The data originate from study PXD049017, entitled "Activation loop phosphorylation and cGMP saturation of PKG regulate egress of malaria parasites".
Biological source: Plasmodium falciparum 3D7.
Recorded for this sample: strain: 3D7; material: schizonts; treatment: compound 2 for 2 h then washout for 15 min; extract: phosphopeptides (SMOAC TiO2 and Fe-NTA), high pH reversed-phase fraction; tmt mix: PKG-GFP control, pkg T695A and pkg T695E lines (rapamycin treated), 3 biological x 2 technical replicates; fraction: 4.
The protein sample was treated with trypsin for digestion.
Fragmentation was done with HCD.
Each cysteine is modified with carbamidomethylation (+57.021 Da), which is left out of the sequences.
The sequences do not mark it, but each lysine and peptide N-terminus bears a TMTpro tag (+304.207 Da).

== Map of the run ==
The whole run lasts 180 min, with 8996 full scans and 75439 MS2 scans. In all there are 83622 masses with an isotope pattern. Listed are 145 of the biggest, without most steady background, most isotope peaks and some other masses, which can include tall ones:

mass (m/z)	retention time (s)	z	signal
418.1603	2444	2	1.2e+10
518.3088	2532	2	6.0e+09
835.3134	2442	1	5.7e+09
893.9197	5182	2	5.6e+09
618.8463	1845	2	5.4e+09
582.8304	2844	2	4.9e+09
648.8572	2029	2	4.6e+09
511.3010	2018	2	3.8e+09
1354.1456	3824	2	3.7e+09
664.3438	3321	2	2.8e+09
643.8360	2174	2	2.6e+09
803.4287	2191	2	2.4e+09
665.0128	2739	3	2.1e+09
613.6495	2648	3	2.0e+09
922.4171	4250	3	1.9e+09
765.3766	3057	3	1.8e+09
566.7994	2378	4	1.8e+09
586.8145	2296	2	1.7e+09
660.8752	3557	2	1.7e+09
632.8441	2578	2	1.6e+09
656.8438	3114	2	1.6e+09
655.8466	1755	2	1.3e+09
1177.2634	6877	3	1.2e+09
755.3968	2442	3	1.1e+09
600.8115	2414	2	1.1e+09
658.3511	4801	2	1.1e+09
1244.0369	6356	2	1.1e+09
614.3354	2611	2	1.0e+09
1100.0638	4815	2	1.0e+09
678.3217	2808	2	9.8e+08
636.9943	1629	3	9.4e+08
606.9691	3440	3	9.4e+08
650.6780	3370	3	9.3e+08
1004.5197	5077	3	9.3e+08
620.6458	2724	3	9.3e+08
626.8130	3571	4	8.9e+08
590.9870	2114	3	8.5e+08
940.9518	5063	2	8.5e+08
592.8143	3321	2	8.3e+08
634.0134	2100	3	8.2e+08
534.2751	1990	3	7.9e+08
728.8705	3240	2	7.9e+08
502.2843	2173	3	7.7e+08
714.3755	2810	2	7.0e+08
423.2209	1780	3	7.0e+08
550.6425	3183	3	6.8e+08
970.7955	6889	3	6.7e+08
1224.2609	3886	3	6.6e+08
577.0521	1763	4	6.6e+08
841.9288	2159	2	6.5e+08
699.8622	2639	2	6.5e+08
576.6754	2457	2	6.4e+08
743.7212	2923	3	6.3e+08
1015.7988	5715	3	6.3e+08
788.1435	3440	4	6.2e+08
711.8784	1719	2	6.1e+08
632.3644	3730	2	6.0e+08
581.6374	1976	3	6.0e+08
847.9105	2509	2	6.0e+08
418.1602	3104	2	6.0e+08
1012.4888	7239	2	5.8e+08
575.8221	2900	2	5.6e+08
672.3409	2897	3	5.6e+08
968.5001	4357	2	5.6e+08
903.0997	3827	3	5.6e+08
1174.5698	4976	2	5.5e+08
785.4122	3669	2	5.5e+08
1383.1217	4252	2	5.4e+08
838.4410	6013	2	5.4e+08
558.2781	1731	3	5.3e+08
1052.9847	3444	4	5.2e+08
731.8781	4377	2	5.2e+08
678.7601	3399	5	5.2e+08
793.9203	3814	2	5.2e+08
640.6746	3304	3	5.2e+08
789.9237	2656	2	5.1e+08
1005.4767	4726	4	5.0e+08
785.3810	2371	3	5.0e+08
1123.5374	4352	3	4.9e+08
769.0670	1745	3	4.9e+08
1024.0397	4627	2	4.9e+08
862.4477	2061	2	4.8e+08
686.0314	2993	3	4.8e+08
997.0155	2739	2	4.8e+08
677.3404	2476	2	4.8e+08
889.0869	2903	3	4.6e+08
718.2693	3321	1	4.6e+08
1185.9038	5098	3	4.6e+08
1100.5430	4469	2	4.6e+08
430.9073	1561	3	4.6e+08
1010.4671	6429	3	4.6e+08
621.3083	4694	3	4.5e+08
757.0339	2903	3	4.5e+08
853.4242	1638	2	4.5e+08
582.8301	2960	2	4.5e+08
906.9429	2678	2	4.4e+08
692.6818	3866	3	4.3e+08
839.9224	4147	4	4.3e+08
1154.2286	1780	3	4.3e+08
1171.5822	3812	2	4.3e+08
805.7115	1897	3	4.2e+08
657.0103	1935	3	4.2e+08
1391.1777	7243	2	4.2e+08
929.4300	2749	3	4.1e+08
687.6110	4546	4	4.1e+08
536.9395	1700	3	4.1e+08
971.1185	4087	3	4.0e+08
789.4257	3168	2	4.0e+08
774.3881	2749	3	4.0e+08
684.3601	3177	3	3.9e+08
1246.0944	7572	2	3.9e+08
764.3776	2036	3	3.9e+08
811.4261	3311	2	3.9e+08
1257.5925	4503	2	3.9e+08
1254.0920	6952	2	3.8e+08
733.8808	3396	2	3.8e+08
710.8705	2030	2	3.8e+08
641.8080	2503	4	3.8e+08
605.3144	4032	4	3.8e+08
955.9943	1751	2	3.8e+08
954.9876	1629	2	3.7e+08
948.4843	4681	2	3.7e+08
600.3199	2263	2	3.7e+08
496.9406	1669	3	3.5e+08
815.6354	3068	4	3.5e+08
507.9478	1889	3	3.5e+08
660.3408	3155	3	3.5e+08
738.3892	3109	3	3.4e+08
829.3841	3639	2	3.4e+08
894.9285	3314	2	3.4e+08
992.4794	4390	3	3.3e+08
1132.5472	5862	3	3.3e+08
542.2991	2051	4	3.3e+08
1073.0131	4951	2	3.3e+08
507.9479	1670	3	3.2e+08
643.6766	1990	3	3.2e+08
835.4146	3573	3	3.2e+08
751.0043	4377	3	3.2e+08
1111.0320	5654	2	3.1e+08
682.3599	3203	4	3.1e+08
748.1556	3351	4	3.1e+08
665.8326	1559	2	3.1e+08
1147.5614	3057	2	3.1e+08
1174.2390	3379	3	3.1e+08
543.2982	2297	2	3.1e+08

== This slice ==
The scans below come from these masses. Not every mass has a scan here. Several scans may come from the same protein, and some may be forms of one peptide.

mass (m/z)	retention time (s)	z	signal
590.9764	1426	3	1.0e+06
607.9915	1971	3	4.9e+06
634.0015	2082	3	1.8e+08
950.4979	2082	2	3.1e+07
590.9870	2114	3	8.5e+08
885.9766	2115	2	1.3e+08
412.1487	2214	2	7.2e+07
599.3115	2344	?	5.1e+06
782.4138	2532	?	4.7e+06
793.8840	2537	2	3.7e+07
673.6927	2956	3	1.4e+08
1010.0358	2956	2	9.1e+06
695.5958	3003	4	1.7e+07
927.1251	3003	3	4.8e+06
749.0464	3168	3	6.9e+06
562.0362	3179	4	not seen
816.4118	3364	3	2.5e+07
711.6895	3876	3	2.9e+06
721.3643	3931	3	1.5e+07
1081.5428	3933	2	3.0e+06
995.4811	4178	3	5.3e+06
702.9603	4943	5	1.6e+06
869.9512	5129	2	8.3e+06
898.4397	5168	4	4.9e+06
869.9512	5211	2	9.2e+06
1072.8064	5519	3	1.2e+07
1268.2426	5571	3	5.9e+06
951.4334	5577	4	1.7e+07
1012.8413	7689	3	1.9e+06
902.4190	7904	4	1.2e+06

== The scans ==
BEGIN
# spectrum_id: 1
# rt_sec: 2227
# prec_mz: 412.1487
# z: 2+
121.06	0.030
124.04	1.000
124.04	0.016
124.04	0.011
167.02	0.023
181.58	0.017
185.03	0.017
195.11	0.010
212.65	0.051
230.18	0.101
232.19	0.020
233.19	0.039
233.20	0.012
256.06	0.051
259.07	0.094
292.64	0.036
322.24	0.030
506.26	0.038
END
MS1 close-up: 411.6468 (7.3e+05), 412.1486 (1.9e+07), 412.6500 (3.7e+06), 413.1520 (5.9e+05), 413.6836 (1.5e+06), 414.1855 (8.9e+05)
Annotated peaks: -
Peptide: no peptide assigned

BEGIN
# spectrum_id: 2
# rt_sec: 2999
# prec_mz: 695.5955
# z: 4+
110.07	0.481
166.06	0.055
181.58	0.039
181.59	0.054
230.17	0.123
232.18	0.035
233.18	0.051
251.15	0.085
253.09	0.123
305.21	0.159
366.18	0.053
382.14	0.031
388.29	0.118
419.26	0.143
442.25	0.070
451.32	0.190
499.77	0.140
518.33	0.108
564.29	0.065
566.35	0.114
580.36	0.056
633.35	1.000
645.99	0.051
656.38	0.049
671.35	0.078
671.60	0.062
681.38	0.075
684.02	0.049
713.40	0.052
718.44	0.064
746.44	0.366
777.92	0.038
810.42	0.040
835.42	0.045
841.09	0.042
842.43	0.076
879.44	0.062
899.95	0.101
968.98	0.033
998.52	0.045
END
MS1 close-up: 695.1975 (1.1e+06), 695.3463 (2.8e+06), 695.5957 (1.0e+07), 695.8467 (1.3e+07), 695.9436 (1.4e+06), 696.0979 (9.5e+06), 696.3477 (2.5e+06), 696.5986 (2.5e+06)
Annotated peaks: 451.32: y1 +K; 566.35: y2 +D; 681.38: y3 +D; 810.42: y4 +E; 419.26: b1 +N; 518.33: b2 +V; 633.35: b3 +D; 746.44: b4 +I; 442.25: b5^2 +H; 998.52: b6 +D; 499.77: b6^2; 564.29: b7^2 +E; 879.44: y5-H3PO4; 656.38: y6-H3PO4^2; 713.40: y7-H3PO4^2; 777.92: y8-H3PO4^2; 842.43: y9-H3PO4^2; 899.95: y10-H3PO4^2; 718.44: a4; 251.15: internal-IH; 253.09: internal-HD; 366.18: internal-DIH; 382.14: internal-HDE; 110.07: immonium H; 305.21: cleaved tag
Peptide: NVDIHDEENKS[Phospho]EDDK
Confidence: confident, 99%

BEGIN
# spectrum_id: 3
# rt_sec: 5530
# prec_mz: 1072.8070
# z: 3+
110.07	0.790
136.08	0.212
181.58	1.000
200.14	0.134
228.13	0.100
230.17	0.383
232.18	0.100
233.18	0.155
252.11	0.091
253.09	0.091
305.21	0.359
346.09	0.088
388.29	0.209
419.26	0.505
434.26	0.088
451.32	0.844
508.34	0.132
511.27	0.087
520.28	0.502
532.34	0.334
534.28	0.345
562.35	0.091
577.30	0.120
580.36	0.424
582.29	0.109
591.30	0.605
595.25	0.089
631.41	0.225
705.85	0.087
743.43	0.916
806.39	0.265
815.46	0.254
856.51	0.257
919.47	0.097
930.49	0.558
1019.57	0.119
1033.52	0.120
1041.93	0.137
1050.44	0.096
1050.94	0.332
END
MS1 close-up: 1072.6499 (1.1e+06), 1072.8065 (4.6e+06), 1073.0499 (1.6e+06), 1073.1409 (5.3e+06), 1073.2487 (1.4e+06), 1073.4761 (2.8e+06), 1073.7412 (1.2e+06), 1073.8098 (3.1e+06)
Annotated peaks: 451.32: y1 +K; 580.36: y2 +E; 743.43: y3 +Y; 856.51: y4 +I; 1019.57: y5 +Y; 419.26: b1 +N; 532.34: b2 +I; 631.41: b3 +V; 562.35: y2-H2O; 815.46: b5-H3PO4; 930.49: b6-H3PO4; 534.28: b7-H3PO4^2; 591.30: b8-H3PO4^2; 1050.44: b16-H3PO4^2; 200.14: internal-NI-CO; 228.13: internal-NI; 252.11: internal-HN; 253.09: internal-DH; 346.09: internal-DDD; 110.07: immonium H; 136.08: immonium Y; 305.21: cleaved tag
Peptide: NIVS[Phospho]DDHNIDDDDDDDYIYEK
Confidence: confident, 99%

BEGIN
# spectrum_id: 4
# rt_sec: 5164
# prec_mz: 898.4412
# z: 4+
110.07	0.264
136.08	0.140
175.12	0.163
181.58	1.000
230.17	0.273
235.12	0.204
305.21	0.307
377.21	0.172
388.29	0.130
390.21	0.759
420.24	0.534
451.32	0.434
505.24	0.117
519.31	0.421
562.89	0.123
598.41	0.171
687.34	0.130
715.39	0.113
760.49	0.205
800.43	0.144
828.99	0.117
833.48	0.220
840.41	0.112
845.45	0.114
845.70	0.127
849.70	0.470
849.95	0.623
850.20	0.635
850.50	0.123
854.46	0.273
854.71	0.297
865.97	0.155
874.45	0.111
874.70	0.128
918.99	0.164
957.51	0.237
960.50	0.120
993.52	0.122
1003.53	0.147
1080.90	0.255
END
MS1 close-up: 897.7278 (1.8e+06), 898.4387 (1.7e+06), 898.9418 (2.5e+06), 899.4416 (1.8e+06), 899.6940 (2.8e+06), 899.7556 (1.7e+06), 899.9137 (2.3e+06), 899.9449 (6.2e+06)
Annotated peaks: 175.12: y1 +R; 390.21: y4 +GTG; 505.24: y5 +D; 420.24: b1 +D; 519.31: b2 +V; 377.21: b4^2 +PH; 687.34: y7-H3PO4; 800.43: y8-H3PO4; 110.07: immonium H; 305.21: cleaved tag
Peptide: DVPHVADVDRVNVDEKES[Phospho]IS[Phospho]LDGTGR
Confidence: probable, 90%

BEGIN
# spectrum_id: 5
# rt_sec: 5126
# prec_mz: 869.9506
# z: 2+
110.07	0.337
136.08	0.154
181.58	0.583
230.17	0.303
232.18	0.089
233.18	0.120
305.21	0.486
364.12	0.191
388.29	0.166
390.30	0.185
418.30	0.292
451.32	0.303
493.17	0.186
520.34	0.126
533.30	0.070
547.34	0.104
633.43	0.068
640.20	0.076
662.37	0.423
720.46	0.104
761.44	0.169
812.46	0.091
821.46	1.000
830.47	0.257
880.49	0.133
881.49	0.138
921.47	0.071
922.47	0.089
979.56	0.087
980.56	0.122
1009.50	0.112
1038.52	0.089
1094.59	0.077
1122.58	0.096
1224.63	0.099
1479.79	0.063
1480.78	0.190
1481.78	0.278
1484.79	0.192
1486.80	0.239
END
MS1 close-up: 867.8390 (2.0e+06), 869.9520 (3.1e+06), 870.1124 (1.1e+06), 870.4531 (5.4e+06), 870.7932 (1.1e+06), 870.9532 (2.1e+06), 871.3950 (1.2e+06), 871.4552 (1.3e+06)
Annotated peaks: 451.32: y1 +K; 418.30: b1 +I; 547.34: b2 +E; 662.37: b3 +D; 761.44: b4 +V; 921.47: b5 +C; 520.34: y2-H3PO4; 633.43: y3-H3PO4; 720.46: y4-H3PO4; 880.49: y5-H3PO4; 979.56: y6-H3PO4; 1094.59: y7-H3PO4; 390.30: a1; 305.21: cleaved tag; 881.49: y5-H3PO4 13C
Peptide: IEDVCSLS[Phospho]K
Confidence: confident, 98%

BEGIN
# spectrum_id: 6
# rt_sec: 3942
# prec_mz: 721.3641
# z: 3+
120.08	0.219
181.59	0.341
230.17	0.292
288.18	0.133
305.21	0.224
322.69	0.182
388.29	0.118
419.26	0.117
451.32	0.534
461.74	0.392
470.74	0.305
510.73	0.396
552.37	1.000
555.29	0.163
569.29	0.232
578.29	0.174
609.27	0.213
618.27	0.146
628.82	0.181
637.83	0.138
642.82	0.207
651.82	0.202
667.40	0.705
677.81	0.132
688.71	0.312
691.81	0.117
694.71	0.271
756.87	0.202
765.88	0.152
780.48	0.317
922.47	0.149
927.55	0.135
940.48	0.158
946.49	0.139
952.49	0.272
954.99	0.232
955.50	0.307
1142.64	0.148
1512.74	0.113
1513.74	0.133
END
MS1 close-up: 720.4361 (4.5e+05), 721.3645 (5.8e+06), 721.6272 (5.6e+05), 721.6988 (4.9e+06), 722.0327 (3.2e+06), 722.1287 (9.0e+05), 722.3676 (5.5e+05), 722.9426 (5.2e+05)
Annotated peaks: 451.32: y1 +K; 552.37: y2 +T; 667.40: y3 +D; 780.48: y4 +I; 927.55: y5 +F; 1142.64: y7 +SQ; 419.26: b1 +N; 288.18: b2^2 +R; 510.73: b5^2 +S[Phospho]YD; 618.27: b7^2 +SQ; 691.81: b8^2 +F; 322.69: b3-H3PO4^2; 922.47: b5-H3PO4; 461.74: b5-H3PO4^2; 569.29: b7-H3PO4^2; 609.27: b7-H2O^2; 642.82: b8-H3PO4^2; 1512.74: b10-H3PO4; 756.87: b10-H3PO4^2; 688.71: precursor-H3PO4^3; 120.08: immonium F; 305.21: cleaved tag; 1513.74: b10-H3PO4 13C
Peptide: NRS[Phospho]YDSQFIDTK
Confidence: confident, 99%

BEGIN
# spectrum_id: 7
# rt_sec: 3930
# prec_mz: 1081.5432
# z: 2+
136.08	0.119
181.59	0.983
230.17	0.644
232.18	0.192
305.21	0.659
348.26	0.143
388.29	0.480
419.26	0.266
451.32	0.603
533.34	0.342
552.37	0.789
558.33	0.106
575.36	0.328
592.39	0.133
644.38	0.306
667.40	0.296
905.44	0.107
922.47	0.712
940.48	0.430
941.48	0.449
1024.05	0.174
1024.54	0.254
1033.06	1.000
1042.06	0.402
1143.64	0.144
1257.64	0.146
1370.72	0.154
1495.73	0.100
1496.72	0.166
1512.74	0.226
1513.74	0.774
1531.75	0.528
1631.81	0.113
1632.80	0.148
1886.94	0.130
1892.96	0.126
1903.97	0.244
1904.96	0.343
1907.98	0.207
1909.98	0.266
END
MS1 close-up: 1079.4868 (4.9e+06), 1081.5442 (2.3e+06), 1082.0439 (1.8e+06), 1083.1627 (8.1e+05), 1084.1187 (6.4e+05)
Same neutral mass as scan 6, in a different charge state and at about the same time. A modification may sit on another residue here, which would move the fragments between the two sites. Recurring here: scan 6's b1, y1, y2 and y3.
Annotated peaks: 451.32: y1 +K; 552.37: y2 +T; 667.40: y3 +D; 419.26: b1 +N; 575.36: b2 +R; 940.48: b5 +SYD; 558.33: b2-NH3; 644.38: b3-H2O; 922.47: b5-H2O; 1512.74: b10-H3PO4; 136.08: immonium Y; 305.21: cleaved tag; 941.48: b5 13C
Peptide: NRSYDS[Phospho]QFIDTK
Confidence: probable, 85%
Not ruled out: NRS[Phospho]YDSQFIDTK - unlikely, 10%
Too few site-determining ions to place the modification firmly.

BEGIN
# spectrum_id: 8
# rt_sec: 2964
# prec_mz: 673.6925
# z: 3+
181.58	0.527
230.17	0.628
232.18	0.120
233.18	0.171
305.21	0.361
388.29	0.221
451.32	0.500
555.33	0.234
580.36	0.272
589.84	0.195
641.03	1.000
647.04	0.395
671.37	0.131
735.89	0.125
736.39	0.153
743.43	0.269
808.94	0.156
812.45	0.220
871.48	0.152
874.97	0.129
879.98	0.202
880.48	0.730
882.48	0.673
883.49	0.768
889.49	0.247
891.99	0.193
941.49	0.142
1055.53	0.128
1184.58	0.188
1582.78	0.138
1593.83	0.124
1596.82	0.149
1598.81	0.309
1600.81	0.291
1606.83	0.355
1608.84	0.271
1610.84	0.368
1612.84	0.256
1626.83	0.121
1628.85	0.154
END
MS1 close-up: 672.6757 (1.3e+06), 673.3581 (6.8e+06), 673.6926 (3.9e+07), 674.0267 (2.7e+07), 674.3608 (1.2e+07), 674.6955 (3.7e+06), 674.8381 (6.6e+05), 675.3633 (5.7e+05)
Annotated peaks: 451.32: y1 +K; 580.36: y2 +E; 743.43: y3 +Y; 555.33: b4^2; 812.45: y4-H3PO4; 941.49: y5-H3PO4; 1055.53: y6-H3PO4; 1184.58: y7-H3PO4; 589.84: b5-H3PO4^2; 671.37: b6-H3PO4^2; 735.89: b7-H3PO4^2; 641.03: precursor-H3PO4^3; 305.21: cleaved tag; 736.39: b7-H3PO4^2 13C
Peptide: KENES[Phospho]YEK
Confidence: confident, 98%

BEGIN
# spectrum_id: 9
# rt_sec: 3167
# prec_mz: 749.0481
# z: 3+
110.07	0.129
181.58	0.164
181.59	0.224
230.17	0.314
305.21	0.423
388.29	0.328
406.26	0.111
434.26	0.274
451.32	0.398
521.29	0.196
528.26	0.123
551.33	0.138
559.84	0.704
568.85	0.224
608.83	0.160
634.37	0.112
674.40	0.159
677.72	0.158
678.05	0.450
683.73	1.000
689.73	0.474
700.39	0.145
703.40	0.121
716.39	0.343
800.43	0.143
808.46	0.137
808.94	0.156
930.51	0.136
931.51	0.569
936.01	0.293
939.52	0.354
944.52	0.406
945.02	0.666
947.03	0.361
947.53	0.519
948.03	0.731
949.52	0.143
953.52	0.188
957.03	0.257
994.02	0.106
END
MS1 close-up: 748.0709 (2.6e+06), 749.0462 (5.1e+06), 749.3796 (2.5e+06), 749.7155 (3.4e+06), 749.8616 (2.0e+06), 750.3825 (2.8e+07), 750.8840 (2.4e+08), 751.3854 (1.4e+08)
Annotated peaks: 451.32: y1 +K; 608.83: y8^2; 434.26: b1 +E; 521.29: b2 +S; 634.37: b3 +I; 559.84: y8-H3PO4^2; 703.40: b4-H3PO4; 931.51: b6-H3PO4; 406.26: a1; 716.39: precursor-H3PO4^3; 305.21: cleaved tag
Peptide: ESIS[Phospho]LDGTGRS[Phospho]ARK
Confidence: likely, 65%
Not ruled out: ESIS[Phospho]LDGT[Phospho]GRSARK - unlikely, 25%
Too few site-determining ions to place the modification firmly.

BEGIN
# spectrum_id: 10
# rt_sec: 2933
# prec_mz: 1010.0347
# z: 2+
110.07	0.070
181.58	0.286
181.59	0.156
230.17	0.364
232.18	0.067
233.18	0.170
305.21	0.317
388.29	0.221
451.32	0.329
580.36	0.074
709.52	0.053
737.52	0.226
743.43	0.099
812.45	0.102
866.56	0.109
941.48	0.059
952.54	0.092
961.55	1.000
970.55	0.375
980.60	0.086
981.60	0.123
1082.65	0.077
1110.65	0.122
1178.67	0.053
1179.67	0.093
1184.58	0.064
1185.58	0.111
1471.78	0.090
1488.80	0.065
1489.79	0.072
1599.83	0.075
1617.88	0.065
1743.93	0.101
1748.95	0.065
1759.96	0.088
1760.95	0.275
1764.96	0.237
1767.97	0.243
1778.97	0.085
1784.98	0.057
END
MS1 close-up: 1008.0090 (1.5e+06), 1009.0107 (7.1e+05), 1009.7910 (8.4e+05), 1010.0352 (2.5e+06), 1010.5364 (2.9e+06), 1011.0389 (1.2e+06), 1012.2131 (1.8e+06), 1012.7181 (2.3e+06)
The same neutral mass as scan 8, at another charge. Shared peaks include that scan's y1, y2 and y3.
Annotated peaks: 451.32: y1 +K; 580.36: y2 +E; 743.43: y3 +Y; 737.52: b1 +K; 866.56: b2 +E; 980.60: b3 +N; 812.45: y4-H3PO4; 941.48: y5-H3PO4; 1184.58: y7-H3PO4; 1178.67: b5-H3PO4; 709.52: a1; 305.21: cleaved tag
Peptide: KENES[Phospho]YEK
Confidence: confident, 99%

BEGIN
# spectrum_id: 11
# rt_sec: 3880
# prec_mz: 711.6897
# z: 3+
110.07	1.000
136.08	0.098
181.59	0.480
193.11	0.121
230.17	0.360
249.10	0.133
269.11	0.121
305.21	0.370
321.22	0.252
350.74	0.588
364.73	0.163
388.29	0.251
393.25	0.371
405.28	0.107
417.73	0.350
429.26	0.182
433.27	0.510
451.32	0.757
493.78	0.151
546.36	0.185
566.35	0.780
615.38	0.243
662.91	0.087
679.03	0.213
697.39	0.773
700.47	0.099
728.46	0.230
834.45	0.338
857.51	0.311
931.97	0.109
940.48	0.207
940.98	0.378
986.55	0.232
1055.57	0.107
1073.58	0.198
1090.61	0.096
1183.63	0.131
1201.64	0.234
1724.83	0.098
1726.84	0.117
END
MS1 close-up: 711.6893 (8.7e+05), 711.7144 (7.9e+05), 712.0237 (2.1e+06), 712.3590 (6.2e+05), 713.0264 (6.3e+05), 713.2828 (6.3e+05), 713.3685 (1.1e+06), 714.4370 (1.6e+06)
Annotated peaks: 451.32: y1 +K; 566.35: y2 +D; 697.39: y3 +M; 834.45: y4 +H; 417.73: y4^2; 433.27: b1 +Q; 546.36: b2 +L; 615.38: b3-H3PO4; 728.46: b4-H3PO4; 857.51: b5-H3PO4; 986.55: b6-H3PO4; 1073.58: b7-H3PO4; 1201.64: b8-H3PO4; 405.28: a1; 679.03: precursor-H3PO4^3; 269.11: internal-HM; 110.07: immonium H; 305.21: cleaved tag
Peptide: QLS[Phospho]LEESQHMDK
Confidence: confident, 99%

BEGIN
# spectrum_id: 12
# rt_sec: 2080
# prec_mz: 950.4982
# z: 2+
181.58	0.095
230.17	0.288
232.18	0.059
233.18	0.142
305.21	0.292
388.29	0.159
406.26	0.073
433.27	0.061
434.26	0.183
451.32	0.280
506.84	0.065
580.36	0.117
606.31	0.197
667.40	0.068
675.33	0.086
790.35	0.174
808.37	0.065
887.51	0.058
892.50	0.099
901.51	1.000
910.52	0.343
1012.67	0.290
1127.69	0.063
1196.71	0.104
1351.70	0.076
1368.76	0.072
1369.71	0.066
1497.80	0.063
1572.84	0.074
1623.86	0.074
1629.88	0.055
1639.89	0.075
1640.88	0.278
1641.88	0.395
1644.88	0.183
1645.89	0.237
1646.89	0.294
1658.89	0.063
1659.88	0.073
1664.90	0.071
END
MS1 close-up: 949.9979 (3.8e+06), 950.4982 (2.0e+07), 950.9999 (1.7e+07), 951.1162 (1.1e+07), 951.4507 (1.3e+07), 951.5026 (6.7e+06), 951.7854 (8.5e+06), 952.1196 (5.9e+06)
Annotated peaks: 451.32: y1 +K; 580.36: y2 +E; 1012.67: y3 +K; 1127.69: y4 +D; 434.26: b1 +E; 606.31: b3 +GD; 1196.71: y5-H3PO4; 1368.76: y7-H3PO4; 675.33: b4-H3PO4; 790.35: b5-H3PO4; 1351.70: b7-H3PO4; 406.26: a1; 901.51: precursor-H3PO4^2; 305.21: cleaved tag
Peptide: EGDS[Phospho]DKEK
Confidence: confident, 99%

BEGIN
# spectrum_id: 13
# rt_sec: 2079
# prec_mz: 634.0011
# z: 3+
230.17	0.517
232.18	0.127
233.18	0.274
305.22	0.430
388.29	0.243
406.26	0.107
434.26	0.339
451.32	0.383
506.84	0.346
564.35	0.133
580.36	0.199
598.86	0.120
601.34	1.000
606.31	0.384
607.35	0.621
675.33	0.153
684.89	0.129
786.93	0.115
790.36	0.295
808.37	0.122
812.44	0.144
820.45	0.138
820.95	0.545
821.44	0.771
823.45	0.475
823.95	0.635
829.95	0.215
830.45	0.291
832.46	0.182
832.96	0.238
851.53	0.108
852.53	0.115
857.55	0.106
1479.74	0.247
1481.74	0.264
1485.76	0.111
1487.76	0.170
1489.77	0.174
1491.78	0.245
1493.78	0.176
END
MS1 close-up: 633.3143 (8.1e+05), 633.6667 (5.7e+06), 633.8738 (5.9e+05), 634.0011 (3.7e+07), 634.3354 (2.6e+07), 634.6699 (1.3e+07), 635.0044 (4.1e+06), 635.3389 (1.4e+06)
Same neutral mass as scan 12, in a different charge state and at about the same time. The peaks in common include that scan's b1, b3, y1 and y2.
Annotated peaks: 451.32: y1 +K; 580.36: y2 +E; 506.84: y3^2 +K; 564.35: y4^2 +D; 434.26: b1 +E; 606.31: b3 +GD; 598.86: y5-H3PO4^2; 684.89: y7-H3PO4^2; 675.33: b4-H3PO4; 790.36: b5-H3PO4; 406.26: a1; 601.34: precursor-H3PO4^3; 305.22: cleaved tag
Peptide: EGDS[Phospho]DKEK
Confidence: confident, 99%

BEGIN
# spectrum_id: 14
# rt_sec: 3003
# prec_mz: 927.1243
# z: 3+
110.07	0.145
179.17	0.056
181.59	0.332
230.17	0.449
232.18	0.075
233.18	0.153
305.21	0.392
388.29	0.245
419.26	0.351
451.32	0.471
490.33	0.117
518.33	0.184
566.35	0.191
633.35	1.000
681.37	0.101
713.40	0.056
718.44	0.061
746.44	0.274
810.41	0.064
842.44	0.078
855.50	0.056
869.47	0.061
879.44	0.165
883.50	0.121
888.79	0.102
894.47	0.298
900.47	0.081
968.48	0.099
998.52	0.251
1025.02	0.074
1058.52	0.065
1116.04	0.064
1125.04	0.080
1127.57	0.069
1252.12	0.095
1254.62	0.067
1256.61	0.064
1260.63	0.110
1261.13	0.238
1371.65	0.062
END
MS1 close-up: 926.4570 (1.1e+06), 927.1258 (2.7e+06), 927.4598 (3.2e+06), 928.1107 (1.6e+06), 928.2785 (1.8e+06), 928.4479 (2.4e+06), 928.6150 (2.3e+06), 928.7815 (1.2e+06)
The same neutral mass as scan 2, at another charge and at about the same time. Recurring here: that scan's b2, b3, b4, b6, y1, y2, y3 and y4.
Annotated peaks: 451.32: y1 +K; 566.35: y2 +D; 681.37: y3 +D; 810.41: y4 +E; 419.26: b1 +N; 518.33: b2 +V; 633.35: b3 +D; 746.44: b4 +I; 883.50: b5 +H; 998.52: b6 +D; 1127.57: b7 +E; 1256.61: b8 +E; 879.44: y5-H3PO4; 713.40: y7-H3PO4^2; 842.44: y9-H3PO4^2; 968.48: y11-H3PO4^2; 1025.02: y12-H3PO4^2; 1058.52: b13-H3PO4^2; 1116.04: b14-H3PO4^2; 490.33: a2; 718.44: a4; 855.50: a5; 894.47: precursor-H3PO4^3; 110.07: immonium H; 305.21: cleaved tag
Peptide: NVDIHDEENKS[Phospho]EDDK
Confidence: confident, 99%

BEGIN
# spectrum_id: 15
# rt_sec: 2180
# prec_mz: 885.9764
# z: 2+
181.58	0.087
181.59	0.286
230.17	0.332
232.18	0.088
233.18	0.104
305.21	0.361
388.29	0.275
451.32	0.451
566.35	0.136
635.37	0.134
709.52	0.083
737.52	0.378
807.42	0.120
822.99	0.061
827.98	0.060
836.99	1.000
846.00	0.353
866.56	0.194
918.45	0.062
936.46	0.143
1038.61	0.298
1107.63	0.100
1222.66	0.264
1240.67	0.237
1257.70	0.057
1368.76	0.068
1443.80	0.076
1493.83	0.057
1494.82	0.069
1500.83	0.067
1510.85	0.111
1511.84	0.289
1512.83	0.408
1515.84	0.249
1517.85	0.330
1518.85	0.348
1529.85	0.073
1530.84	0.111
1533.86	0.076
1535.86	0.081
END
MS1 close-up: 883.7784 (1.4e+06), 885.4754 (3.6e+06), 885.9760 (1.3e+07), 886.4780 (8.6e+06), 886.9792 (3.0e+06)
Annotated peaks: 451.32: y1 +K; 566.35: y2 +D; 737.52: b1 +K; 866.56: b2 +E; 1038.61: b4 +GD; 635.37: y3-H3PO4; 807.42: y5-H3PO4; 936.46: y6-H3PO4; 1107.63: b5-H3PO4; 1222.66: b6-H3PO4; 709.52: a1; 836.99: precursor-H3PO4^2; 305.21: cleaved tag
Peptide: KEGDS[Phospho]DK
Confidence: confident, 99%

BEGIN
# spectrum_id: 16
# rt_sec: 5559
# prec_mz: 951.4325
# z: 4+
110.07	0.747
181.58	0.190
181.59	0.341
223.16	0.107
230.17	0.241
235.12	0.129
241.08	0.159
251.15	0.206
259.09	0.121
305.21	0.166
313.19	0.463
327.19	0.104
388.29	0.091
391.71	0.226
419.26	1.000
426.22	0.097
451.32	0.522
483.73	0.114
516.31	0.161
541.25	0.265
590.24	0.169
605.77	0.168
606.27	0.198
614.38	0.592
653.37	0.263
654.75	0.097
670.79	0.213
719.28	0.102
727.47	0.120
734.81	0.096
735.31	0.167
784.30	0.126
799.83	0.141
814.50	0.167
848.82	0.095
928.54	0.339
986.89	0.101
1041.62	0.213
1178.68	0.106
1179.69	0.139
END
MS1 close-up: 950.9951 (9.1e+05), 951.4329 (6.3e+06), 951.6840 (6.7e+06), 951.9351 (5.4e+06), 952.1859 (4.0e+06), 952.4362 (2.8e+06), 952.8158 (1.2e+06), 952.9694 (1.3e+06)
Annotated peaks: 451.32: y1 +K; 614.38: y2 +Y; 727.47: y3 +I; 814.50: y4 +S; 928.54: y5 +N; 1041.62: y6 +L; 1178.68: y7 +H; 419.26: b1 +N; 516.31: b2 +P; 653.37: b3 +H; 327.19: b3^2; 391.71: b4^2 +E; 590.24: b7^2 +S[Phospho]DD; 654.75: b8^2 +E; 719.28: b9^2 +E; 426.22: b5-H3PO4^2; 483.73: b6-H3PO4^2; 541.25: b7-H3PO4^2; 605.77: b8-H3PO4^2; 734.81: b10-H3PO4^2; 223.16: internal-LH-CO; 235.12: internal-PH; 241.08: internal-EE-H2O; 251.15: internal-LH; 259.09: internal-EE; 110.07: immonium H; 305.21: cleaved tag; 606.27: b8-H3PO4^2 13C; 735.31: b10-H3PO4^2 13C; 1179.69: y7 13C
Peptide: NPHES[Phospho]DDEEEEEEDNIDTLHLNSIYK
Confidence: confident, 99%

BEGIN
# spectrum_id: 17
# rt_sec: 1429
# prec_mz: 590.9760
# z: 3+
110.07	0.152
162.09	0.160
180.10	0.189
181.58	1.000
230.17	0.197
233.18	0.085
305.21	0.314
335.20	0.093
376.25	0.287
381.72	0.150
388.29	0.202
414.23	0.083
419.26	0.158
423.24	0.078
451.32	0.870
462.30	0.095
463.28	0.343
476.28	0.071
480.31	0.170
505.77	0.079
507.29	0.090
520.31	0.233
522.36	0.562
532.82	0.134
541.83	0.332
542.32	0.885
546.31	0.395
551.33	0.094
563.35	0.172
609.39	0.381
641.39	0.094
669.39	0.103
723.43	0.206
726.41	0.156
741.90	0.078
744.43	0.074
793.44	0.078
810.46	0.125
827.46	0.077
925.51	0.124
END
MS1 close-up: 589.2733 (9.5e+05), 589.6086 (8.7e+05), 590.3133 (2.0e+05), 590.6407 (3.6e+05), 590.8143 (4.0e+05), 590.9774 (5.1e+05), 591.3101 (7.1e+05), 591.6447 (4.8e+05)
Annotated peaks: -
Peptide: no confident match

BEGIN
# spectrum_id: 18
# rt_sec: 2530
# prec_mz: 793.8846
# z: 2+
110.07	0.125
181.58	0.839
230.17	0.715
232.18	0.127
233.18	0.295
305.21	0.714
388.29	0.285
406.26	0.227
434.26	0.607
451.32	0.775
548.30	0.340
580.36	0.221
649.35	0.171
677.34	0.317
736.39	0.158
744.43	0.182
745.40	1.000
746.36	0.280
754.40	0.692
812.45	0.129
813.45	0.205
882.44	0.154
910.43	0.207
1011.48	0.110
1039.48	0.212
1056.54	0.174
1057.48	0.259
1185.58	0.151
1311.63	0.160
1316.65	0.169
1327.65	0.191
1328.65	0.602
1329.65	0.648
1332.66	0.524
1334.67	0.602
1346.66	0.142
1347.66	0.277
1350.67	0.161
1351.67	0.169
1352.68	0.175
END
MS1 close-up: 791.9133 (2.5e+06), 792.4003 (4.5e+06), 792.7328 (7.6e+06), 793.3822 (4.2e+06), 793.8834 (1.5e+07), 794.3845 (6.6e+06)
Against scan 10, the neutral mass is about 432.30 Da lighter. The peaks in common include scan 10's y1 and y2. Moved by the same mass: that scan's b2 to 434.26 (b1 here), b3 to 548.30 (b2 here).
Annotated peaks: 451.32: y1 +K; 580.36: y2 +E; 910.43: y4 +S[Phospho]Y; 1039.48: y5 +E; 434.26: b1 +E; 548.30: b2 +N; 677.34: b3 +E; 812.45: y4-H3PO4; 746.36: b4-H3PO4; 406.26: a1; 649.35: a3; 305.21: cleaved tag
Peptide: ENES[Phospho]YEK
Confidence: likely, 80%
Not ruled out: ENESY[Phospho]EK - unlikely, 20%
Too few site-determining ions to place the modification firmly.

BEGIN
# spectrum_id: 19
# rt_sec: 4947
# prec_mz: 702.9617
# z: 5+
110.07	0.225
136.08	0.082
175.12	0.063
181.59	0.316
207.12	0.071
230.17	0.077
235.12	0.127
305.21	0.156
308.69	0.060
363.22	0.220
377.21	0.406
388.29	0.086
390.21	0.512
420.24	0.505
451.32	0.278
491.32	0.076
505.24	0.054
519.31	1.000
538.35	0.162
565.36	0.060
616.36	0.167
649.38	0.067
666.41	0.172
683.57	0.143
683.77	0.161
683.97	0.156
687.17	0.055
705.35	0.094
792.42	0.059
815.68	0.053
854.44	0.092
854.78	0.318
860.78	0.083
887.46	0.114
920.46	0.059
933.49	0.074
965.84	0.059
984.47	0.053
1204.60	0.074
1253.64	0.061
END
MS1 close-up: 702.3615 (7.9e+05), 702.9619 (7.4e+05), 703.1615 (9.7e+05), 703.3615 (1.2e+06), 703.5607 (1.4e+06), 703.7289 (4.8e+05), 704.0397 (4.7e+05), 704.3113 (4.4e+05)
Compared with scan 4, this peptide measures about 79.96 Da lighter. Recurring here: scan 4's b1, b2, b4^2, y1, y4 and y5.
Annotated peaks: 175.12: y1 +R; 390.21: y4 +GTG; 505.24: y5 +D; 705.35: y7 +SL; 420.24: b1 +D; 519.31: b2 +V; 616.36: b3 +P; 377.21: b4^2 +H; 887.46: y9-H3PO4; 491.32: a2; 207.12: internal-PH-CO; 235.12: internal-PH; 110.07: immonium H; 305.21: cleaved tag
Peptide: DVPHVADVDRVNVDEKES[Phospho]ISLDGTGR
Confidence: probable, 85%

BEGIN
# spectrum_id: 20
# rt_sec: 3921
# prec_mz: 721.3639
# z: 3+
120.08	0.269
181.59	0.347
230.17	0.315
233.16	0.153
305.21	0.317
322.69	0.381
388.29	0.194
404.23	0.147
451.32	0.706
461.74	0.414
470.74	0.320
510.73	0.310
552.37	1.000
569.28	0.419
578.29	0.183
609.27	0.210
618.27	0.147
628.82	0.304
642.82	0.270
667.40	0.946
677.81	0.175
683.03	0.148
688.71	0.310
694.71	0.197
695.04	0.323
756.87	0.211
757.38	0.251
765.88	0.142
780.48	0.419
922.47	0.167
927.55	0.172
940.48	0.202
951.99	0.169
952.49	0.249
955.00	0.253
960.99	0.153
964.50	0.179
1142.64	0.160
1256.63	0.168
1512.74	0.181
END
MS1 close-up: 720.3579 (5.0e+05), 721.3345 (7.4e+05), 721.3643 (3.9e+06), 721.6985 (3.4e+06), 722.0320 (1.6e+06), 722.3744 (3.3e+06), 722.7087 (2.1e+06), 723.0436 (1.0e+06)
Same precursor as scan 6 and at about the same time. Recurring here: that scan's b5^2, b7^2, y1, y2, y3, y4, y5 and y7.
Annotated peaks: 451.32: y1 +K; 552.37: y2 +T; 667.40: y3 +D; 780.48: y4 +I; 927.55: y5 +F; 1142.64: y7 +SQ; 510.73: b5^2; 618.27: b7^2 +SQ; 322.69: b3-H3PO4^2; 404.23: b4-H3PO4^2; 922.47: b5-H3PO4; 461.74: b5-H3PO4^2; 569.28: b7-H3PO4^2; 609.27: b7-H2O^2; 642.82: b8-H3PO4^2; 1512.74: b10-H3PO4; 756.87: b10-H3PO4^2; 688.71: precursor-H3PO4^3; 120.08: immonium F; 305.21: cleaved tag; 757.38: b10-H3PO4^2 13C
Peptide: NRS[Phospho]YDSQFIDTK
Confidence: confident, 99%

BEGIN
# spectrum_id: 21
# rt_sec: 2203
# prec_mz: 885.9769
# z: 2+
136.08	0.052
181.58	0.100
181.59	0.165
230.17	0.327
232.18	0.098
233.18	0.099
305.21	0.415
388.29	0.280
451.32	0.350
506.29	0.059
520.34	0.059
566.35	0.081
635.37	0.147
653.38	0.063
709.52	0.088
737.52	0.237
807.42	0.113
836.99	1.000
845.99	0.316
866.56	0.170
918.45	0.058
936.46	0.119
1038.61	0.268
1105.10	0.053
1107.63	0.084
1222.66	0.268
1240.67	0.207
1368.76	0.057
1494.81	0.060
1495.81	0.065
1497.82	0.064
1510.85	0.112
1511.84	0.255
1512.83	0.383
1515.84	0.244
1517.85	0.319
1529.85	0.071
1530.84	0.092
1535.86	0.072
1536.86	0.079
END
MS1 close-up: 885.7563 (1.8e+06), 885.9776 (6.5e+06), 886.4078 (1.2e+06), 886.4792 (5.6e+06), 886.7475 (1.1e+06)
The same precursor as scan 15 and at about the same time. The peaks in common include scan 15's b1, b2, b4, y1 and y2.
Annotated peaks: 451.32: y1 +K; 566.35: y2 +D; 737.52: b1 +K; 866.56: b2 +E; 1038.61: b4 +GD; 635.37: y3-H3PO4; 807.42: y5-H3PO4; 936.46: y6-H3PO4; 1107.63: b5-H3PO4; 1222.66: b6-H3PO4; 709.52: a1; 836.99: precursor-H3PO4^2; 305.21: cleaved tag
Peptide: KEGDS[Phospho]DK
Confidence: confident, 99%

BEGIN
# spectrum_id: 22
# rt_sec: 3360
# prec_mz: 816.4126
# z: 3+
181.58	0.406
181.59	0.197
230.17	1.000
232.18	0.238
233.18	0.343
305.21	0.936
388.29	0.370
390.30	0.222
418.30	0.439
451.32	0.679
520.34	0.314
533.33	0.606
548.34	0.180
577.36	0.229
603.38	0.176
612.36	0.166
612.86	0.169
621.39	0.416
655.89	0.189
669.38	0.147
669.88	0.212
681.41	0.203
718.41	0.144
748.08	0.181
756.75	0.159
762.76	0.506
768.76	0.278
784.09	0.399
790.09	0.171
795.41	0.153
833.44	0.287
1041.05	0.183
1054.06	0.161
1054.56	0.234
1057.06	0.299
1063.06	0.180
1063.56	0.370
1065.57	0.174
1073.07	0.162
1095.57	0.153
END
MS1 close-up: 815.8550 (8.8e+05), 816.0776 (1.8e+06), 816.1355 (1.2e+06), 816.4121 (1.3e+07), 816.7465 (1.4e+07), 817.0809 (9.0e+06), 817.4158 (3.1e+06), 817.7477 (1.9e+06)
Annotated peaks: 451.32: y1 +K; 418.30: b1 +I; 533.33: b2 +D; 612.36: b5^2 +KEE; 669.38: b6^2 +N; 520.34: y2-H3PO4; 621.39: y3-H3PO4; 390.30: a1; 305.21: cleaved tag; 612.86: b5^2 13C; 669.88: b6^2 13C
Peptide: IDKEENM[Oxidation]EDTS[Phospho]K
Confidence: probable, 95%

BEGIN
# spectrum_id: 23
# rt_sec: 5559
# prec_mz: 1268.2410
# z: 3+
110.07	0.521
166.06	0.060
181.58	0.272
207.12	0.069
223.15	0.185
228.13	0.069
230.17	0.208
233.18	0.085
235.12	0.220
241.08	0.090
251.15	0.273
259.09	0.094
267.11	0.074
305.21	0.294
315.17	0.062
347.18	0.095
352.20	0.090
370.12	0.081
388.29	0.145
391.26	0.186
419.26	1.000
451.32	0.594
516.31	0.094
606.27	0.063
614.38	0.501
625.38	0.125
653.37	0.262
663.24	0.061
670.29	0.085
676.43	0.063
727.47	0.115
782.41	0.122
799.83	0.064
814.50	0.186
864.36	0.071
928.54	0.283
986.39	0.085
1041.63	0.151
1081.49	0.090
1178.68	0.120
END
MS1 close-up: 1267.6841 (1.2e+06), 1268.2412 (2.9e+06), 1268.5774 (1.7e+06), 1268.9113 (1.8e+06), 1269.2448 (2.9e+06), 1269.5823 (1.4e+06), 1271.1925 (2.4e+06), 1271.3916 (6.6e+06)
Same neutral mass as scan 16, at another charge and at about the same time. Shared peaks include scan 16's b3, y1, y2, y3, y4, y5, y6 and y7.
Annotated peaks: 451.32: y1 +K; 614.38: y2 +Y; 727.47: y3 +I; 814.50: y4 +S; 928.54: y5 +N; 1041.63: y6 +L; 1178.68: y7 +H; 419.26: b1 +N; 516.31: b2 +P; 653.37: b3 +H; 782.41: b4 +E; 1081.49: b7-H3PO4; 670.29: b9-H3PO4^2; 391.26: a1; 625.38: a3; 207.12: internal-PH-CO; 223.15: internal-LH-CO; 228.13: internal-NI; 235.12: internal-PH; 241.08: internal-EE-H2O; 251.15: internal-LH; 259.09: internal-EE; 267.11: internal-HE; 315.17: internal-LNS; 352.20: internal-TLH; 110.07: immonium H; 305.21: cleaved tag
Peptide: NPHES[Phospho]DDEEEEEEDNIDTLHLNSIYK
Confidence: confident, 98%

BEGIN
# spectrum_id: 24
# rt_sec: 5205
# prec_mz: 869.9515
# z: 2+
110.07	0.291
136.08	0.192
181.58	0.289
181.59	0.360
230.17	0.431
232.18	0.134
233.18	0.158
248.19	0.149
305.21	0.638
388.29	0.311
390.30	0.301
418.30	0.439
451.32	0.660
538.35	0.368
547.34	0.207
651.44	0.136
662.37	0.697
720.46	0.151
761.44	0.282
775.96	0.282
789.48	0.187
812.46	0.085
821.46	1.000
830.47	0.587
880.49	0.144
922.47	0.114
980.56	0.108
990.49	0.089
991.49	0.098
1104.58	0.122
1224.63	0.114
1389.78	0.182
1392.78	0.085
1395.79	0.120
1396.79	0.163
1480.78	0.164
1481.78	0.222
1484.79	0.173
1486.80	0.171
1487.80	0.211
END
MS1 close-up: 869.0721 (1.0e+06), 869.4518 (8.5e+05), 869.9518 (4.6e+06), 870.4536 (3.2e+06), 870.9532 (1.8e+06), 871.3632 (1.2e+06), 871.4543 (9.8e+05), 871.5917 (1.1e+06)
Same precursor as scan 5. A modification may sit on another residue here, which would move the fragments between the two sites. Shared peaks include that scan's b1, b2, b3, b4 and y1.
Annotated peaks: 451.32: y1 +K; 538.35: y2 +S; 651.44: y3 +L; 418.30: b1 +I; 547.34: b2 +E; 662.37: b3 +D; 761.44: b4 +V; 720.46: y4-H3PO4; 880.49: y5-H3PO4; 990.49: b6-H3PO4; 390.30: a1; 305.21: cleaved tag; 991.49: b6-H3PO4 13C
Peptide: IEDVCS[Phospho]LSK
Confidence: confident, 99%

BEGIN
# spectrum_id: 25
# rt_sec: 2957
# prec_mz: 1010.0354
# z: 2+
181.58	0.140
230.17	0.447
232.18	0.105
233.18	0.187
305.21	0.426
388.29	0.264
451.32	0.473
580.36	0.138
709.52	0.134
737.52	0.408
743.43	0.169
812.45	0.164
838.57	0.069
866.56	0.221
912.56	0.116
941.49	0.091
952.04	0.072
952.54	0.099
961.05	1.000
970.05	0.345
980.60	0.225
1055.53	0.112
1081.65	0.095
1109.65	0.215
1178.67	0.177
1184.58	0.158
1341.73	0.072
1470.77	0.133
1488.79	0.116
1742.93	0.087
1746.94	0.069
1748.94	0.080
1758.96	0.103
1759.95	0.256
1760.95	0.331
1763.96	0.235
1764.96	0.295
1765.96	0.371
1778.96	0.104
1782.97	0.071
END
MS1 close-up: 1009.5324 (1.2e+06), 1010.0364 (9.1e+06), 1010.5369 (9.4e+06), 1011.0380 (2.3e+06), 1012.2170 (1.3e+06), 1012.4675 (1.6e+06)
Same neutral mass as scan 8, at another charge and at about the same time. The peaks in common include that scan's y1, y2 and y3.
Annotated peaks: 451.32: y1 +K; 580.36: y2 +E; 743.43: y3 +Y; 737.52: b1 +K; 866.56: b2 +E; 980.60: b3 +N; 1109.65: b4 +E; 812.45: y4-H3PO4; 941.49: y5-H3PO4; 1055.53: y6-H3PO4; 1184.58: y7-H3PO4; 1178.67: b5-H3PO4; 1341.73: b6-H3PO4; 1470.77: b7-H3PO4; 709.52: a1; 838.57: a2; 1081.65: a4; 961.05: precursor-H3PO4^2; 305.21: cleaved tag
Peptide: KENES[Phospho]YEK
Confidence: confident, 99%

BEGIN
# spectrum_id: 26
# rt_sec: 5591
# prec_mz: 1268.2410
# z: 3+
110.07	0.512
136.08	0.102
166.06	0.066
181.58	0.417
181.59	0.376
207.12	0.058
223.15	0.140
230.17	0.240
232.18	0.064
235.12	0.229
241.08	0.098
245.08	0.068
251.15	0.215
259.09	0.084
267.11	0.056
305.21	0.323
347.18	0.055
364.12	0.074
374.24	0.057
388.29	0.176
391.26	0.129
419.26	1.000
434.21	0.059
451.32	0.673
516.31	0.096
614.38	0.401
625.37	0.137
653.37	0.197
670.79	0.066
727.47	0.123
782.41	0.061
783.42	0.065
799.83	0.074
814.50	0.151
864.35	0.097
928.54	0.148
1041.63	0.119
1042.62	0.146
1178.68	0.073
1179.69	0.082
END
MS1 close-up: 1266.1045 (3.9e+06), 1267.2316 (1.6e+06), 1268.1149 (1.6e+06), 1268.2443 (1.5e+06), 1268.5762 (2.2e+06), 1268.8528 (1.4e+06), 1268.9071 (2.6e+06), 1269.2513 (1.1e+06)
Same precursor as scan 23. Shared peaks include that scan's b4, y1, y2, y3, y4, y5, y6 and y7.
Annotated peaks: 451.32: y1 +K; 614.38: y2 +Y; 727.47: y3 +I; 814.50: y4 +S; 928.54: y5 +N; 1041.63: y6 +L; 1178.68: y7 +H; 419.26: b1 +N; 516.31: b2 +P; 653.37: b3 +H; 782.41: b4 +E; 391.26: a1; 625.37: a3; 207.12: internal-PH-CO; 223.15: internal-LH-CO; 235.12: internal-PH; 241.08: internal-EE-H2O; 245.08: internal-DE; 251.15: internal-LH; 259.09: internal-EE; 267.11: internal-HE; 110.07: immonium H; 136.08: immonium Y; 305.21: cleaved tag; 1042.62: y6 13C; 1179.69: y7 13C
Peptide: NPHES[Phospho]DDEEEEEEDNIDTLHLNSIYK
Confidence: probable, 85%
Not ruled out: NPHESDDEEEEEEDNIDT[Phospho]LHLNSIYK - unlikely, 5%
Too few site-determining ions to place the modification firmly.

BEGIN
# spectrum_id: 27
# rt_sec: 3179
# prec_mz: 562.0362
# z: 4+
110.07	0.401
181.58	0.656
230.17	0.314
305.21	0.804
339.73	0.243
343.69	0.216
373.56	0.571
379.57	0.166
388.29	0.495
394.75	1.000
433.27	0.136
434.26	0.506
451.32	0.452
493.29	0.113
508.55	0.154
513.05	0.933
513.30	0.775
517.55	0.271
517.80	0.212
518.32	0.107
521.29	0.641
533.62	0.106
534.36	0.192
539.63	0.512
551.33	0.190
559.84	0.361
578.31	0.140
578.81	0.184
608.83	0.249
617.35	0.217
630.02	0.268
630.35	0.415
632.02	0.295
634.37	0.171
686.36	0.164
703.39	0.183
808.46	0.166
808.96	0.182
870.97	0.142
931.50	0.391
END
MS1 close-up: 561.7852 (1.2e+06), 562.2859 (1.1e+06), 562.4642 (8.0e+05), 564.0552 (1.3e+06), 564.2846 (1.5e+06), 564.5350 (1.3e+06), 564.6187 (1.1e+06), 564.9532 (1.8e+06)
Annotated peaks: 451.32: y1 +K; 339.73: y3^2 +AR; 608.83: y8^2; 434.26: b1 +E; 521.29: b2 +S; 634.37: b3 +I; 559.84: y8-H3PO4^2; 617.35: y9-H3PO4^2; 703.39: b4-H3PO4; 931.50: b6-H3PO4; 493.29: a2; 305.21: cleaved tag
Peptide: ESIS[Phospho]LDGTGRS[Phospho]ARK
Confidence: likely, 65%
Not ruled out: ESIS[Phospho]LDGT[Phospho]GRSARK - unlikely, 30%
Too few site-determining ions to place the modification firmly.

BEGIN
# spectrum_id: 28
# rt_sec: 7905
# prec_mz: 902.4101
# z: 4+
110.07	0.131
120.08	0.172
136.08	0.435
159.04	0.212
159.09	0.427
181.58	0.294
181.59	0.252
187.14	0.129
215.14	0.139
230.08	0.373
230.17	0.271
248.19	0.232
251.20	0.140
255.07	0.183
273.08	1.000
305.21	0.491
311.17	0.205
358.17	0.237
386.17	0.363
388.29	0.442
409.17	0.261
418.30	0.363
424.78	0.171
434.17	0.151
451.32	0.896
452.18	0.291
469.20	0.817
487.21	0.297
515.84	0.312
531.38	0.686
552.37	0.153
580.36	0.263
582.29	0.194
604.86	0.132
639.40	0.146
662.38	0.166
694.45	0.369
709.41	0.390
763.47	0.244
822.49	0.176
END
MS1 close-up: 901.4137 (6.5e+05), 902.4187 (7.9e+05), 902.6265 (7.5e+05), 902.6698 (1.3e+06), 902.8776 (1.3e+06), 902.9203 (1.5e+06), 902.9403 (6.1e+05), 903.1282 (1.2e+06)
Annotated peaks: -
Peptide: none found

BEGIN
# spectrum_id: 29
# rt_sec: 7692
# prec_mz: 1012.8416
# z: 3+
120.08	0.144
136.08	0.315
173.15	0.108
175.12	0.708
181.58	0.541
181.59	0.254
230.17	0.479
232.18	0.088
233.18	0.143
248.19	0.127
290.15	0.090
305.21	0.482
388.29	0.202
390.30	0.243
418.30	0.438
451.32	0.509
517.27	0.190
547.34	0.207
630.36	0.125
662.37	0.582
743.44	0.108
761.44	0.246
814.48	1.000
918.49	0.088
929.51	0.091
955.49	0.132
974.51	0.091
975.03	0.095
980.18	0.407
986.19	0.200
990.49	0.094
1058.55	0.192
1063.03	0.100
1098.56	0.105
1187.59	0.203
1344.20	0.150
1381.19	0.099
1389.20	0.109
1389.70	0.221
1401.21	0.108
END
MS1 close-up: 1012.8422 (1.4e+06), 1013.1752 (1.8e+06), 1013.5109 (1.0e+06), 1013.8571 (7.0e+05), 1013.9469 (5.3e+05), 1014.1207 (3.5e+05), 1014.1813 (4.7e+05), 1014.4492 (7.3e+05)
Compared with scan 24, this peptide measures about 1297.61 Da heavier. The peaks in common include scan 24's b1, b2, b3 and b4.
Annotated peaks: 175.12: y1 +R; 290.15: y2 +D; 517.27: y4 +NI; 630.36: y5 +I; 743.44: y6 +L; 814.48: y7 +A; 929.51: y8 +D; 1058.55: y9 +E; 1187.59: y10 +E; 918.49: y13^2 +SKE; 975.03: y14^2 +L; 418.30: b1 +I; 547.34: b2 +E; 662.37: b3 +D; 761.44: b4 +V; 990.49: b6-H3PO4; 1063.03: b13-H3PO4^2; 1098.56: b14-H3PO4^2; 390.30: a1; 980.18: precursor-H3PO4^3; 305.21: cleaved tag
Peptide: IEDVCS[Phospho]LSKEEEDALINIDR
Confidence: confident, 98%

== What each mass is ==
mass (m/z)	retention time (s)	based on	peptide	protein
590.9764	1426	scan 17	no label	-
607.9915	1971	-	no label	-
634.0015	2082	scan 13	EGDS[Phospho]DKEK	26S proteasome regulatory subunit RPN10, putative (Q8IAR6)
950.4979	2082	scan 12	EGDS[Phospho]DKEK	26S proteasome regulatory subunit RPN10, putative (Q8IAR6)
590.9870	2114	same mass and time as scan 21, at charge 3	KEGDS[Phospho]DK	26S proteasome regulatory subunit RPN10, putative (Q8IAR6)
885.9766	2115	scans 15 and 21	KEGDS[Phospho]DK	26S proteasome regulatory subunit RPN10, putative (Q8IAR6)
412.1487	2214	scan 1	no label	-
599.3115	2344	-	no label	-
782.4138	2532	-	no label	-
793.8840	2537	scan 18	ENES[Phospho]YEK (site uncertain)	26S proteasome regulatory subunit RPN10, putative (Q8IAR6)
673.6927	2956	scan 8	KENES[Phospho]YEK	26S proteasome regulatory subunit RPN10, putative (Q8IAR6)
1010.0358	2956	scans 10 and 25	KENES[Phospho]YEK	26S proteasome regulatory subunit RPN10, putative (Q8IAR6)
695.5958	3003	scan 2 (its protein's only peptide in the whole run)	NVDIHDEENKS[Phospho]EDDK	Protein phosphatase PP2A regulatory subunit A, putative (Q8IEB9) (rests on one peptide)
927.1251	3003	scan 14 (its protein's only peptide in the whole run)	NVDIHDEENKS[Phospho]EDDK	Protein phosphatase PP2A regulatory subunit A, putative (Q8IEB9) (rests on one peptide)
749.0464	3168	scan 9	ESIS[Phospho]LDGTGRS[Phospho]ARK (site uncertain)	Uncharacterized protein (C6KSQ8)
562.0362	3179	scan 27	ESIS[Phospho]LDGTGRS[Phospho]ARK (site uncertain)	Uncharacterized protein (C6KSQ8)
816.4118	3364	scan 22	IDKEENM[Oxidation]EDTS[Phospho]K	26S proteasome regulatory subunit RPN10, putative (Q8IAR6)
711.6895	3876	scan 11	QLS[Phospho]LEESQHMDK	26S proteasome regulatory subunit RPN10, putative (Q8IAR6)
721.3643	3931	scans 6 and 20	NRS[Phospho]YDSQFIDTK	Uncharacterized protein (Q8IB43)
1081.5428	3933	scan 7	NRSYDS[Phospho]QFIDTK (site uncertain)	Uncharacterized protein (Q8IB43)
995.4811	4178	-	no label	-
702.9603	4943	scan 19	DVPHVADVDRVNVDEKES[Phospho]ISLDGTGR	Uncharacterized protein (C6KSQ8)
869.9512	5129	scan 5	IEDVCSLS[Phospho]K	Uncharacterized protein (C6KSQ8)
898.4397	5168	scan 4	DVPHVADVDRVNVDEKES[Phospho]IS[Phospho]LDGTGR	Uncharacterized protein (C6KSQ8)
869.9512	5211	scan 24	IEDVCS[Phospho]LSK	Uncharacterized protein (C6KSQ8)
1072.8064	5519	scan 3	NIVS[Phospho]DDHNIDDDDDDDYIYEK	Uncharacterized protein (C6KSQ8)
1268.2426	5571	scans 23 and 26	NPHES[Phospho]DDEEEEEEDNIDTLHLNSIYK	Uncharacterized protein (Q8IB43)
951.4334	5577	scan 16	NPHES[Phospho]DDEEEEEEDNIDTLHLNSIYK	Uncharacterized protein (Q8IB43)
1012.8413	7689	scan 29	IEDVCS[Phospho]LSKEEEDALINIDR	Uncharacterized protein (C6KSQ8)
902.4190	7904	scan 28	no label	-

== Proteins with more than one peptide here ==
- Scans 3, 4, 5, 9, 19, 24, 27 and 29: 5 peptides of Uncharacterized protein (PF3D7_0606000, C6KSQ8). These scans cover residues 730-749, 784-804 and 815-844 of its 1063 residues.
- Scans 6, 7, 16, 20, 23 and 26: 2 peptides of Uncharacterized protein (PF3D7_0820900, Q8IB43). These scans cover residues 376-387 and 910-935 of its 1576 residues.
- Scans 8, 10, 11, 12, 13, 15, 18, 21, 22 and 25: 6 peptides of 26S proteasome regulatory subunit RPN10, putative (PF3D7_0807800, Q8IAR6). These scans cover residues 210-221, 390-397, 401-412 and 470-478 of its 481 residues.